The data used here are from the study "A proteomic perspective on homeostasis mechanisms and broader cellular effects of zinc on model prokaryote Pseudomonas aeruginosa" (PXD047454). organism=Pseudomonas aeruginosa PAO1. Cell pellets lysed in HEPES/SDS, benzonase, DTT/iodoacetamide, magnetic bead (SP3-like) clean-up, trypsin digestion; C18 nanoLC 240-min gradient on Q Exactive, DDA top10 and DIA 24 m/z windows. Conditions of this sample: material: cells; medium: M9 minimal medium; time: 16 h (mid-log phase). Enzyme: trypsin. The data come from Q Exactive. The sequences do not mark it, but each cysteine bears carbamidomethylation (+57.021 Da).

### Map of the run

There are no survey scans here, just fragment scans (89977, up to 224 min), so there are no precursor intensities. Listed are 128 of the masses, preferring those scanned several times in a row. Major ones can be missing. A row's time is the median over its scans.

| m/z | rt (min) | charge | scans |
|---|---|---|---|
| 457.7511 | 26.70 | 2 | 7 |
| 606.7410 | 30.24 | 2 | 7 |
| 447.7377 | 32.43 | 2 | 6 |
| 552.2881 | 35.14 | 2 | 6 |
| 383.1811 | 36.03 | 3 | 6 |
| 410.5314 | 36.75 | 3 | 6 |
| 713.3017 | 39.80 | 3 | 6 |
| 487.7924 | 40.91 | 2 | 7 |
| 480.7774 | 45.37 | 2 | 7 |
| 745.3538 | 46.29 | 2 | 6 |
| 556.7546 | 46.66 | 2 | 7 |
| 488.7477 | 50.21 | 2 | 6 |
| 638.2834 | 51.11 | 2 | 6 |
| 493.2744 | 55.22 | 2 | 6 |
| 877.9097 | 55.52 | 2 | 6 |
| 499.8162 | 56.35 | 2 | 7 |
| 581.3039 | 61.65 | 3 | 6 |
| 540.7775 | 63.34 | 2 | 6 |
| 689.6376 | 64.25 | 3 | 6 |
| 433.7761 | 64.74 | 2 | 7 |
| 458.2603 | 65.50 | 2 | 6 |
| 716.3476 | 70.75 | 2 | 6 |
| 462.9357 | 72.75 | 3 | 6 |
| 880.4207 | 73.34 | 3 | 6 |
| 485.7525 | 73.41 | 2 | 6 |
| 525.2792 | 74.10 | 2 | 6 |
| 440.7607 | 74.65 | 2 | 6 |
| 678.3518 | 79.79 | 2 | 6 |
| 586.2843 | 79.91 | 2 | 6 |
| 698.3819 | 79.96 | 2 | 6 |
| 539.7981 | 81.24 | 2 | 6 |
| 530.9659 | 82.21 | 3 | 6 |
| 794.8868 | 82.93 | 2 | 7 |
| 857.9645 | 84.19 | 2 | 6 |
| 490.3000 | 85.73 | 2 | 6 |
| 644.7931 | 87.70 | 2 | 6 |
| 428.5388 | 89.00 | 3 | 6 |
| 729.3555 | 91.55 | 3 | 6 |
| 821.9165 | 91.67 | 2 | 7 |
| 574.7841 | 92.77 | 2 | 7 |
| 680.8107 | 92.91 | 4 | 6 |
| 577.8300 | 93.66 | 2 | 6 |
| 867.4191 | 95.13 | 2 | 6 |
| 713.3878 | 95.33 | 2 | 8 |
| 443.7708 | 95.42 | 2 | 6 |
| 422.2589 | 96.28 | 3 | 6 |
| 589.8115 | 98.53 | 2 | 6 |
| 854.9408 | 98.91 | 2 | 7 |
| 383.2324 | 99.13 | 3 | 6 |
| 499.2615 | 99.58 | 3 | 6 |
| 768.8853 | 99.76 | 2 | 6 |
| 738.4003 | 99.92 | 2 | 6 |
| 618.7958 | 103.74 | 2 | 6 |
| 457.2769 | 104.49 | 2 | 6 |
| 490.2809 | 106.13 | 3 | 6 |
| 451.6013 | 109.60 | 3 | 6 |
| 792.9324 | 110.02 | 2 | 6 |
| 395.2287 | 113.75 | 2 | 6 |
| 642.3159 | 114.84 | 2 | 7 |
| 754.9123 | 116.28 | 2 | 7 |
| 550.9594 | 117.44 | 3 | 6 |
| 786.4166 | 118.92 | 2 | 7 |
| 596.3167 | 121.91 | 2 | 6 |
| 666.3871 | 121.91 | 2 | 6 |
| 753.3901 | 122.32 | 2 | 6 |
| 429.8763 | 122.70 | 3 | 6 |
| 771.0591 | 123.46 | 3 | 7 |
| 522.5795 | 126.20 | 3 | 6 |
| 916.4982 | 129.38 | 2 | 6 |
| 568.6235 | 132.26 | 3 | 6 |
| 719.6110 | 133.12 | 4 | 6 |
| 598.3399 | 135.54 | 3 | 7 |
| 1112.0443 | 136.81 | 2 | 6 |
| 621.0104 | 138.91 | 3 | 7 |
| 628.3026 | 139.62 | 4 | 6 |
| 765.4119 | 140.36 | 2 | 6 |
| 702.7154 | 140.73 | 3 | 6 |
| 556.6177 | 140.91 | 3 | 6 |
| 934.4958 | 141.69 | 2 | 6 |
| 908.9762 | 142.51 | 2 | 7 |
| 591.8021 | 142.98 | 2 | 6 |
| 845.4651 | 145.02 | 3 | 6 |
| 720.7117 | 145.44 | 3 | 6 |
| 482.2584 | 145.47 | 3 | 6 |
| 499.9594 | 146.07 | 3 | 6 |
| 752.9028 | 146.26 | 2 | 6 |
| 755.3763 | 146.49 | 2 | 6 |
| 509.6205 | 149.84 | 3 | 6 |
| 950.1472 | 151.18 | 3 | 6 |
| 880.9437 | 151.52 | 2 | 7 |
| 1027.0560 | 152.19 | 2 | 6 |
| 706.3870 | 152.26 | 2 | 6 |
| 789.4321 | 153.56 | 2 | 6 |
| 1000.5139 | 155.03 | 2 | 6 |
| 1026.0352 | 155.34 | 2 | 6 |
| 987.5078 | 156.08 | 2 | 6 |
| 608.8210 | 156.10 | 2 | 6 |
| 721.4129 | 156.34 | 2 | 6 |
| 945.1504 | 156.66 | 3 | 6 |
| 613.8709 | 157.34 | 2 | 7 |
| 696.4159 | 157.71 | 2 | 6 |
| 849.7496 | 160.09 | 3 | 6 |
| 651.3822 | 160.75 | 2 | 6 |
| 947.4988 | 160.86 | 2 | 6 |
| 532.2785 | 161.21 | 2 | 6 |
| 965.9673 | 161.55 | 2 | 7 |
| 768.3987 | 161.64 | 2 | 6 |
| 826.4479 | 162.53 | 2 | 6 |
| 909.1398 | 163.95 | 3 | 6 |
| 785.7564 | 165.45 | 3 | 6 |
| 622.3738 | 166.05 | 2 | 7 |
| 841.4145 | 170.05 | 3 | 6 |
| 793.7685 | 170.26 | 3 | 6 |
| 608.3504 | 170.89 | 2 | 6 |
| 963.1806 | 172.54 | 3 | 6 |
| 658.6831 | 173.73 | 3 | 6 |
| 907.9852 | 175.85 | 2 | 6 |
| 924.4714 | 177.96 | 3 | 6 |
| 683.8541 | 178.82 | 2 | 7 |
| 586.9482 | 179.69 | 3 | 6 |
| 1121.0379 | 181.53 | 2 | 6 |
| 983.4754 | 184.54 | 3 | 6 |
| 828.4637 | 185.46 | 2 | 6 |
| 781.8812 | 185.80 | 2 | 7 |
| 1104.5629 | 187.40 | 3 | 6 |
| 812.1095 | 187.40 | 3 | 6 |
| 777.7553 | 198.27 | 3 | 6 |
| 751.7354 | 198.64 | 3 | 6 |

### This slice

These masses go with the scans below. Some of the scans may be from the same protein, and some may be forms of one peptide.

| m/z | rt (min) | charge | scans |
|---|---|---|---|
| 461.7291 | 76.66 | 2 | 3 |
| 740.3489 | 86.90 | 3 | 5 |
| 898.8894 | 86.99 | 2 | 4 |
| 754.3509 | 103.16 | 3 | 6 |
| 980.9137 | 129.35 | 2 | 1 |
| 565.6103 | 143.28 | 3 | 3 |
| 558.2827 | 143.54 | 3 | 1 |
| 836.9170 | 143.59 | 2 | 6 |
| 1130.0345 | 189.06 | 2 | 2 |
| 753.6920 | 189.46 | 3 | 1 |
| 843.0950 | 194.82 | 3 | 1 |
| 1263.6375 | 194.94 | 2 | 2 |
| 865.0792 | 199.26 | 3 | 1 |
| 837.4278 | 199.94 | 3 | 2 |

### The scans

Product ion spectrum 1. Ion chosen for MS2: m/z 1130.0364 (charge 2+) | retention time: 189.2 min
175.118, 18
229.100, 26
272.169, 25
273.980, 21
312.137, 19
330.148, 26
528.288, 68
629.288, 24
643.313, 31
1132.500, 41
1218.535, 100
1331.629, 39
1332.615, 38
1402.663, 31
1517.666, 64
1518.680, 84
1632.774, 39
Proposed peptides:
1. IGEPMTLDALSELMDDQQPR 90%
Protein: Nucleoid-associated protein PA3849 (PA3849, Q9HXF7) (or a close relative)
Annotated peaks:
y_10 1218.535
y_13 isotope 1518.680
y_4 528.288
y_13 1517.666
y_11 1331.629
y_12 1402.663
y_5 643.313
internal PMT 330.148
internal PM 229.100
y_2 272.169
b_6 629.288
internal PMT-H2O 312.137
y_1 175.118

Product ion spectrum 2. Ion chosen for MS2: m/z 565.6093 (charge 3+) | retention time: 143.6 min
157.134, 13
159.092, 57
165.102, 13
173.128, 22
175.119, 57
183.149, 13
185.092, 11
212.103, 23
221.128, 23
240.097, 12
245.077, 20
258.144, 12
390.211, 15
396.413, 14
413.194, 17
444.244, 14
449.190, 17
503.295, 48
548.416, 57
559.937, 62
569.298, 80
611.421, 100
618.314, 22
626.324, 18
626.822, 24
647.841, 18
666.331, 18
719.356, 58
Proposed peptides:
1. QEWNPSISLDLNTR, carrying a sodium ion in place of a proton (+21.982 Da) at an undetermined site 40%
Protein: Protein-export protein SecB (secB, Q9HU56), if the peptide is right
Annotated peaks:
y_10^2 569.298
parent-NH3^3 559.937
y_12^2 719.356
y_1 175.119
Imm-W 159.092
y_4 503.295
y_11^2 isotope 626.822
internal NP 212.103
y_11^2 626.324
y_3 390.211
b_2-H2O 240.097
internal PS 185.092

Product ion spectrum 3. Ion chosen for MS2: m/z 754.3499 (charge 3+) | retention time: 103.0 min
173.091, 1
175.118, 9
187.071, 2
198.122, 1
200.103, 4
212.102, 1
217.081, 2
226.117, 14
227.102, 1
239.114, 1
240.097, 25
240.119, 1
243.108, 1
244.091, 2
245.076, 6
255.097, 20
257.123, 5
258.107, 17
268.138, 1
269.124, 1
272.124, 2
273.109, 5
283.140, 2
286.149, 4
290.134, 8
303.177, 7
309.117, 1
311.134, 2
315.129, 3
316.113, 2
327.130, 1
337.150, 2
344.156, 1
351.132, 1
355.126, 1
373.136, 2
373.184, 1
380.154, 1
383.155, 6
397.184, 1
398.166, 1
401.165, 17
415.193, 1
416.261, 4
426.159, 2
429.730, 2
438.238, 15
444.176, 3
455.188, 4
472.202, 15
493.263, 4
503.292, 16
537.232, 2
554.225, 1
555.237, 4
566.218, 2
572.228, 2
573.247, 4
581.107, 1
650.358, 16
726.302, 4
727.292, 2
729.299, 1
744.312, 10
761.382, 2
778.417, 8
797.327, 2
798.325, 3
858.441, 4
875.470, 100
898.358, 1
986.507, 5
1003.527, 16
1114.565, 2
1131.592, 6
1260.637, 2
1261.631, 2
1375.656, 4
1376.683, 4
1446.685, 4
Proposed peptides:
1. (+42.01)-TEQATNGAADEQQPQFSLQR 99%
Protein: Protein-export protein SecB (secB, Q9HU56)
Annotated peaks:
y_7 875.470
internal EQ-H2O 240.097
b_2-H2O 255.097
internal EQ 258.107
b_3 401.165
y_4 503.292
y_5 650.358
y_8 1003.527
y_7^2 438.238
b_4 472.202
internal QP 226.117
b_7 744.312
y_1 175.118
y_6 778.417
y_2 303.177
b_3-H2O 383.155
internal DE 245.076
y_9 1131.592
b_2 273.109
y_8-NH3 986.507
internal QQ 257.123
y_7-NH3 858.441
y_3 416.261
b_5-H2O 555.237
y_11 1375.656
y_8-H2O^2 493.263
b_7-H2O 726.302
y_12 1446.685
b_5 573.247
y_2-NH3 286.149
internal QA 200.103
b_8-NH3 798.325
internal GAAD 315.129
internal DEQ 373.136
y_10 isotope 1261.631
internal ADE 316.113
internal AD 187.071
internal DE-CO 217.081
y_10 1260.637
b_7-NH3 727.292
y_9-NH3 1114.565
y_7-NH3^2 429.730
internal PQF 373.184
internal ATNG 344.156
internal NGA 243.108
internal QATN 415.193
internal DEQ-H2O 355.126
internal QP-CO 198.122
internal AT 173.091

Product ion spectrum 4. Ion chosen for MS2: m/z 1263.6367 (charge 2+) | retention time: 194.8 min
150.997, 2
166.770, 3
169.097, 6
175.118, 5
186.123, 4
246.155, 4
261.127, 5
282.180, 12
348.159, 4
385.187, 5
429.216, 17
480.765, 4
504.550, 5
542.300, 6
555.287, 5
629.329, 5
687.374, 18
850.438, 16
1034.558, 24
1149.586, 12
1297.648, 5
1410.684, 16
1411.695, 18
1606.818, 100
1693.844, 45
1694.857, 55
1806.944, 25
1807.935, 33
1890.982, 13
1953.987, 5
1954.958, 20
Proposed peptides:
1. GSFPALM(+15.99)LSPVNFDALYAQEIAR 99%
Protein: Protein-export protein SecB (secB, Q9HU56)
Annotated peaks:
y_14 1606.818
y_15 isotope 1694.857
y_15 1693.844
y_16 isotope 1807.935
y_16 1806.944
y_9 1034.558
y_6 687.374
y_12 isotope 1411.695
internal PALM(+15.99) 429.216
y_12 1410.684
y_7 850.438
y_10 1149.586
internal PAL 282.180
internal PA 169.097
internal PALM(+15.99)L 542.300
internal PALM(+15.99)LS 629.329
y_1 175.118
internal LM(+15.99) 261.127
b_6-H2O 555.287
internal M(+15.99)LS 348.159
y_2 246.155

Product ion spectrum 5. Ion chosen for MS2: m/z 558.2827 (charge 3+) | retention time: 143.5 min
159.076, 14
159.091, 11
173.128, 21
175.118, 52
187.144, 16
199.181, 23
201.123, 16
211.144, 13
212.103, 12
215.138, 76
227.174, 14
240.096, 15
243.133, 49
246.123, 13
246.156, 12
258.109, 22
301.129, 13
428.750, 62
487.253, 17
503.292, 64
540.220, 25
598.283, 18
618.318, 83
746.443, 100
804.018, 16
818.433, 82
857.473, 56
Proposed peptides:
1. QEWNPSISLDLNTR 90%
Protein: Protein-export protein SecB (secB, Q9HU56)
Annotated peaks:
y_5 618.318
y_7 818.433
y_4 503.292
y_1 175.118
b_4-H2O 540.220
b_2 258.109
b_2-H2O 240.096
Imm-W 159.091

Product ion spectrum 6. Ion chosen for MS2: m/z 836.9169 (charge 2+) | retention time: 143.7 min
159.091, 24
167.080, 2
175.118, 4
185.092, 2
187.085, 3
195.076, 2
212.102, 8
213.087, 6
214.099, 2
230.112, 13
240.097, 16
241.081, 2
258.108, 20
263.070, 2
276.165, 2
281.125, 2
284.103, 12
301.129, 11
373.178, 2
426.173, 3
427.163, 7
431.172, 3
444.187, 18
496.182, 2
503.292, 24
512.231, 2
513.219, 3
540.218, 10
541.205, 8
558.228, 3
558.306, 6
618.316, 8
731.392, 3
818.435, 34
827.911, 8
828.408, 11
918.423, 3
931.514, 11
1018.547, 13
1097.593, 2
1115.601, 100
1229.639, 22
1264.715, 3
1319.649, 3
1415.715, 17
The same neutral mass as scan 5, at another charge and at about the same time. Recurring here: scan 5's b_2, y_1, y_4, y_5 and y_7.
Proposed peptides:
1. QEWNPSISLDLNTR 99%
Protein: Protein-export protein SecB (secB, Q9HU56)
Annotated peaks:
y_10 1115.601
y_7 818.435
Imm-W 159.091
y_4 503.292
y_11 1229.639
b_2 258.108
b_3 444.187
y_12 1415.715
b_2-H2O 240.097
y_9 1018.547
a_2 230.112
internal WN 301.129
y_8 931.514
parent-NH3^2 828.408
b_4-H2O 540.218
y_5 618.316
internal NP 212.102
parent-H2O^2 827.911
b_4-NH3 541.205
b_3-NH3 427.163
y_10^2 558.306
y_1 175.118
y_6 731.392
b_4 558.228
b_3-H2O 426.173
y_10-H2O 1097.593
y_2 276.165
y_3-NH3 373.178
internal PS 185.092
b_2-NH3 241.081
internal PS-H2O 167.080

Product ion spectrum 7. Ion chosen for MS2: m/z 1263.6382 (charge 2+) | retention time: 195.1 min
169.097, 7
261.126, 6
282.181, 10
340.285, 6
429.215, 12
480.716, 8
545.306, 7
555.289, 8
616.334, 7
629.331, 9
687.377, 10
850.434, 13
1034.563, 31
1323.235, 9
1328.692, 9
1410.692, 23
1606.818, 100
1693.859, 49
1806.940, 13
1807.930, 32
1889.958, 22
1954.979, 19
Same precursor as scan 4 and at about the same time. Recurring here: that scan's y_6, y_7, y_9, y_12, y_14, y_15 and y_16.
Proposed peptides:
1. GSFPALM(+15.99)LSPVNFDALYAQEIAR 90%
Protein: Protein-export protein SecB (secB, Q9HU56)
Annotated peaks:
y_14 1606.818
y_15 1693.859
y_9 1034.563
y_12 1410.692
y_7 850.434
y_16 1806.940
internal PALM(+15.99) 429.215
y_6 687.377
internal PAL 282.181
internal PALM(+15.99)LS 629.331
b_6-H2O 555.289
y_5 616.334
internal PA 169.097
internal LM(+15.99) 261.126

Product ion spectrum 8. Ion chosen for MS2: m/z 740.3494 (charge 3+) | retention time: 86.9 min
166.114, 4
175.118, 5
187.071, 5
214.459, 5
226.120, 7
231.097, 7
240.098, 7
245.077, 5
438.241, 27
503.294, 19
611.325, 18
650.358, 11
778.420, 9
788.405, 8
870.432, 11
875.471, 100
Relative to scan 3, the neutral mass is about 42.00 Da lighter. Recurring here: that scan's y_1, y_4, y_5, y_6, y_7 and y_7^2.
Proposed peptides:
1. TEQATNGAADEQQPQFSLQR 90%
Protein: Protein-export protein SecB (secB, Q9HU56)
Annotated peaks:
y_7 875.471
y_7^2 438.241
y_4 503.294
y_5 650.358
y_6 778.420
internal QP 226.120
b_2 231.097
y_1 175.118
internal DE 245.077
internal AD 187.071

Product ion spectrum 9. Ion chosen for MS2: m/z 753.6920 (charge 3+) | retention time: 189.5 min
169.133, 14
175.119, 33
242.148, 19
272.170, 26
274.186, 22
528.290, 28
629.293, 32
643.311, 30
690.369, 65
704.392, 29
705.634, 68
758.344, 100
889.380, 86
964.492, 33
The same neutral mass as scan 1, at another charge and at about the same time. The peaks in common include scan 1's b_6, y_1, y_2, y_4 and y_5.
Proposed peptides:
1. IGEPMTLDALSELMDDQQPR 90%
Protein: Nucleoid-associated protein PA3849 (PA3849, Q9HXF7) (or a close relative)
Annotated peaks:
y_6 758.344
y_7 889.380
y_1 175.119
b_6 629.293
y_5 643.311
y_4 528.290
y_2 272.170

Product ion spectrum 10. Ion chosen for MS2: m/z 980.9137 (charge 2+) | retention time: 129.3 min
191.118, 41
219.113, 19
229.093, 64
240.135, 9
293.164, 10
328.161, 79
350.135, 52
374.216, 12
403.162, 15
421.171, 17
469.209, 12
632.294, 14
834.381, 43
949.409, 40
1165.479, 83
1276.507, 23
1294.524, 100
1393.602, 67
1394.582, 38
Proposed peptides:
1. AFSDFVESEDMAEEQAR 99%
Protein: Nucleoid-associated protein PA3849 (PA3849, Q9HXF7) (or a close relative)
Annotated peaks:
y_11 1294.524
y_10 1165.479
y_12 1393.602
internal FSD 350.135
y_7 834.381
a_2 191.118
y_8 949.409
y_11-H2O 1276.507
b_2 219.113
b_4 421.171
b_4-H2O 403.162
y_5 632.294
y_3 374.216

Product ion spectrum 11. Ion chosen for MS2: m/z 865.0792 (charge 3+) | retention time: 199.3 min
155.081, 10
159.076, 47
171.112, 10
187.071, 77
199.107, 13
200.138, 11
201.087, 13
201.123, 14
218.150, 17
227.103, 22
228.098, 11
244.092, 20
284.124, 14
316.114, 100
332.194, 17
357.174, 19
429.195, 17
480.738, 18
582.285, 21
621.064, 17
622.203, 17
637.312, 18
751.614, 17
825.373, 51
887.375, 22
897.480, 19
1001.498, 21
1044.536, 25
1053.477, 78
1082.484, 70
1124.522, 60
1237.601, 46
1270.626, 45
Proposed peptides:
1. DAELGDSQAIENLLADLNESYNAK 90%
Protein: Nucleoid-associated protein PA3849 (PA3849, Q9HXF7) (or a close relative)
Annotated peaks:
b_3 316.114
y_9 1053.477
b_2 187.071
y_10 1124.522
y_7 825.373
a_2 159.076
y_11 1237.601
b_9 887.375
y_5 582.285
internal EN 244.092
internal IEN 357.174
b_4 429.195
y_2 218.150
y_3 332.194
y_2-NH3 201.123
internal AE 201.087
y_2-H2O 200.138
internal LG 171.112

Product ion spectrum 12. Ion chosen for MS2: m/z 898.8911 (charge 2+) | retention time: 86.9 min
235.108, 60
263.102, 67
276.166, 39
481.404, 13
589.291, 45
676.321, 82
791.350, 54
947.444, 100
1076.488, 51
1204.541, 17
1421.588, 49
Proposed peptides:
1. DFIGCQEGVDSPSETR 99%
Protein: Nucleoid-associated protein PA3849 (PA3849, Q9HXF7) (or a close relative)
Annotated peaks:
y_9 947.444
y_6 676.321
b_2 263.102
a_2 235.108
y_7 791.350
y_10 1076.488
y_13 1421.588
y_5 589.291
y_2 276.166
y_11 1204.541

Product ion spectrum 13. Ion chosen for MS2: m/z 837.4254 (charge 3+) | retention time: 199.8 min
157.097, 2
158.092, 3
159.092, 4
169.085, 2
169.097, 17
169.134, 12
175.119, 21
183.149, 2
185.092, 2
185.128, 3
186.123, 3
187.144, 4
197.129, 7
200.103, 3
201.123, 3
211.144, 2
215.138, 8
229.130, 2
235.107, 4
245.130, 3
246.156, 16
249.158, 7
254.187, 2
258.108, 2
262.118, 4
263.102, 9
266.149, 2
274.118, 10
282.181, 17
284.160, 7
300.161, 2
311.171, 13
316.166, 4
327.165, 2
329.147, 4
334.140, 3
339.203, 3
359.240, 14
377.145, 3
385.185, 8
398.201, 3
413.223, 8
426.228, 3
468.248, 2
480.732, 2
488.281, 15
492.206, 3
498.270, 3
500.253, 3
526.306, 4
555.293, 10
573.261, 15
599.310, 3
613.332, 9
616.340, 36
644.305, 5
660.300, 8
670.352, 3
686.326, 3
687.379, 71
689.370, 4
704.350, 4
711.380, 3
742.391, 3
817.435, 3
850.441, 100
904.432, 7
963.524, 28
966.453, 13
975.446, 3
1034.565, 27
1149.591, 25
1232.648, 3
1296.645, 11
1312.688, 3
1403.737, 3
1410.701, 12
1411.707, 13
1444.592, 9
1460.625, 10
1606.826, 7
Against scan 4, this peptide measures about 16.00 Da lighter. Shared peaks include that scan's y_1, y_2, y_6, y_7, y_9, y_10, y_12 and y_14.
Proposed peptides:
1. GSFPALMLSPVNFDALYAQEIAR 99%
Protein: Protein-export protein SecB (secB, Q9HU56)
Annotated peaks:
y_7 850.441
y_6 687.379
y_5 616.340
y_8 963.524
y_9 1034.565
y_10 1149.591
y_1 175.119
internal PA 169.097
internal PAL 282.181
y_2 246.156
y_4 488.281
y_3 359.240
y_12 isotope 1411.707
internal PVN 311.171
internal PV-CO 169.134
y_12 1410.701
b_6-H2O 555.293
b_3-H2O 274.118
internal FD 263.102
internal PALM 413.223
internal SPV 284.160
y_14 1606.826
internal PV 197.129
internal PVNFDA 644.305
internal PALML 526.306
internal SF 235.107
internal AQE 329.147
b_7 704.350
internal NF 262.118
internal FPA 316.166
b_8 817.435
internal LS 201.123
internal YAQE 492.206
internal AL 185.128
y_5-NH3 599.310
internal SPVN 398.201
internal NFD 377.145
y_6-NH3 670.352
internal FP 245.130
y_1-NH3 158.092
internal AQ 200.103
internal FDA 334.140
internal QE 258.108
internal SPV-H2O 266.149
internal SP-CO 157.097
y_2-NH3 229.130
internal SP 185.092
y_5-NH3^2 300.161

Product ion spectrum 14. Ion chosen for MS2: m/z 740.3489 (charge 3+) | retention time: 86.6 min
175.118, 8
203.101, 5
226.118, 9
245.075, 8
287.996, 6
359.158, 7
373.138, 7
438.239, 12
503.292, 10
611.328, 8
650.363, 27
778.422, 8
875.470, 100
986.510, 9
The same precursor as scan 8 and at about the same time. The peaks in common include scan 8's y_1, y_4, y_5, y_6, y_7 and y_7^2.
Proposed peptides:
1. TEQATNGAADEQQPQFSLQR 90%
Protein: Protein-export protein SecB (secB, Q9HU56)
Annotated peaks:
y_7 875.470
y_5 650.363
y_7^2 438.239
y_4 503.292
internal QP 226.118
y_8-NH3 986.510
internal DE 245.075
y_6 778.422
y_1 175.118
b_3 359.158
a_2 203.101

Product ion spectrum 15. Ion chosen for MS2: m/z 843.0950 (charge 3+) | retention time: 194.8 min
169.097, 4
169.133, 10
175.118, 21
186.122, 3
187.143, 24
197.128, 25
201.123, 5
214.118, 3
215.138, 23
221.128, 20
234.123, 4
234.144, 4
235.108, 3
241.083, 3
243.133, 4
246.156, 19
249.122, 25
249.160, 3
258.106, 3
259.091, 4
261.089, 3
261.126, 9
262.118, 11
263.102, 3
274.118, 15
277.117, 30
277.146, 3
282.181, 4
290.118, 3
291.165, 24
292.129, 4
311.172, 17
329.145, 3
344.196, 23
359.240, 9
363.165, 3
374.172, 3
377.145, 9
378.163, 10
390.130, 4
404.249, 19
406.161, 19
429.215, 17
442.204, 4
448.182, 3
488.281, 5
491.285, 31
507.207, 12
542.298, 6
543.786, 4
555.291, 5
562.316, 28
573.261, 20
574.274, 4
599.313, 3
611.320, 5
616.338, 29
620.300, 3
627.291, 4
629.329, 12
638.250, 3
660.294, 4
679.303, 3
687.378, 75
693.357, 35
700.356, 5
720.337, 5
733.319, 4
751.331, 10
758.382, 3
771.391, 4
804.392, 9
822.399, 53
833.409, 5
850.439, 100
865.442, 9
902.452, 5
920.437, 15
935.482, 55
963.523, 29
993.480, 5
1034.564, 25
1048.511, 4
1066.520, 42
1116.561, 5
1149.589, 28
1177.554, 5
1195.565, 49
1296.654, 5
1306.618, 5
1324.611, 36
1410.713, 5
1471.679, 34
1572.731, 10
Proposed peptides:
1. GSFPALM(+15.99)LSPVNFDALYAQEIAR with an M+1 precursor 98%
Protein: Protein-export protein SecB (secB, Q9HU56)
Annotated peaks:
y_7 850.439
y_6 687.378
y_5 616.338
y_8 963.523
y_10 1149.589
y_9 1034.564
y_6^2 344.196
y_1 175.118
y_2 246.156
internal PVN 311.172
internal PALM(+15.99) 429.215
b_3-H2O 274.118
internal PALM(+15.99)LS 629.329
y_3 359.240
internal NFD 377.145
internal PALM(+15.99)L 542.298
y_4 488.281
y_11 1296.654
b_9-H2O 902.452
b_11 1116.561
y_12 1410.713
b_7 720.337
b_6-H2O 555.291
b_5-H2O 442.204
internal PAL 282.181
b_3 292.129
internal AQE 329.145
internal NFDA 448.182
internal YAQ 363.165
y_5-NH3 599.313

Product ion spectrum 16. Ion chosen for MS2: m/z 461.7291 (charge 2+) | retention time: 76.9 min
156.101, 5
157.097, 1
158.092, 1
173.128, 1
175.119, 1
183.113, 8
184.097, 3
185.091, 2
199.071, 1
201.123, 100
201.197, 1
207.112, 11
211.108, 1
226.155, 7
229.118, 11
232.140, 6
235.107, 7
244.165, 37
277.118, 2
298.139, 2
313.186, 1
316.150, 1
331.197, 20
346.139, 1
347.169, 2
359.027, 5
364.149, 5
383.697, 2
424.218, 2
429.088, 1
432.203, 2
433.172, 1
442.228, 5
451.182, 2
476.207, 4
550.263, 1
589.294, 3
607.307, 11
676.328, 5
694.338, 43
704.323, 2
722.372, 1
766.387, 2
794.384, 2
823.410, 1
Proposed peptides:
1. DLSFESPK 98%
Protein: Protein-export protein SecB (secB, Q9HU56)
Annotated peaks:
a_2 201.123
y_6 694.338
y_2 244.165
y_3 331.197
b_2 229.118
internal SF-CO 207.112
y_5 607.307
y_2-H2O 226.155
internal SF 235.107
y_6-H2O 676.328
internal SFE 364.149
y_4-H2O 442.228
y_5-H2O 589.294
b_3-H2O 298.139
internal SP 185.091
internal SFES 451.182
internal FE 277.118
internal SP-CO 157.097
y_3-H2O 313.186
b_3 316.150
internal SFE-H2O 346.139
b_2-H2O 211.108

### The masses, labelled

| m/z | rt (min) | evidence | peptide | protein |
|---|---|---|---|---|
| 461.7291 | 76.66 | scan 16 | DLSFESPK | secB |
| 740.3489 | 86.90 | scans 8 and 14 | TEQATNGAADEQQPQFSLQR | secB |
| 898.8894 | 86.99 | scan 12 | DFIGCQEGVDSPSETR | PA3849 (or a close relative) |
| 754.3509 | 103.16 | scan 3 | (+42.01)-TEQATNGAADEQQPQFSLQR | secB |
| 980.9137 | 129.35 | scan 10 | AFSDFVESEDMAEEQAR | PA3849 (or a close relative) |
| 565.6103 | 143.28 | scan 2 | QEWNPSISLDLNTR plus a sodium ion in place of a proton (+21.982 Da), site not determined (only a guess) | secB, if the peptide is right |
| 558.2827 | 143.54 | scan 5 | QEWNPSISLDLNTR | secB |
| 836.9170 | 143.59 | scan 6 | QEWNPSISLDLNTR | secB |
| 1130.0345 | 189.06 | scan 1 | IGEPMTLDALSELMDDQQPR | PA3849 (or a close relative) |
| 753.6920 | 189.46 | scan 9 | IGEPMTLDALSELMDDQQPR | PA3849 (or a close relative) |
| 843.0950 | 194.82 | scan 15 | GSFPALM(+15.99)LSPVNFDALYAQEIAR with an M+1 precursor | secB |
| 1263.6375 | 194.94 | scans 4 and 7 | GSFPALM(+15.99)LSPVNFDALYAQEIAR | secB |
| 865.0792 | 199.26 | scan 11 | DAELGDSQAIENLLADLNESYNAK | PA3849 (or a close relative) |
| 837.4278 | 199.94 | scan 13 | GSFPALMLSPVNFDALYAQEIAR | secB |

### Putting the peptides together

- Scans 1, 9, 10, 11 and 12: 4 peptides of Nucleoid-associated protein PA3849 (PA3849, Q9HXF7). These scans cover residues 26-49, 186-201, 206-222 and 238-257 of its 334 residues. Each could also come from a close relative.
- Scans 3, 4, 5, 6, 7, 8, 13, 14, 15 and 16: 4 peptides of Protein-export protein SecB (secB, Q9HU56). These scans cover residues 2-21, 26-33, 40-53 and 128-150 of its 163 residues. Scan 2 may belong here too.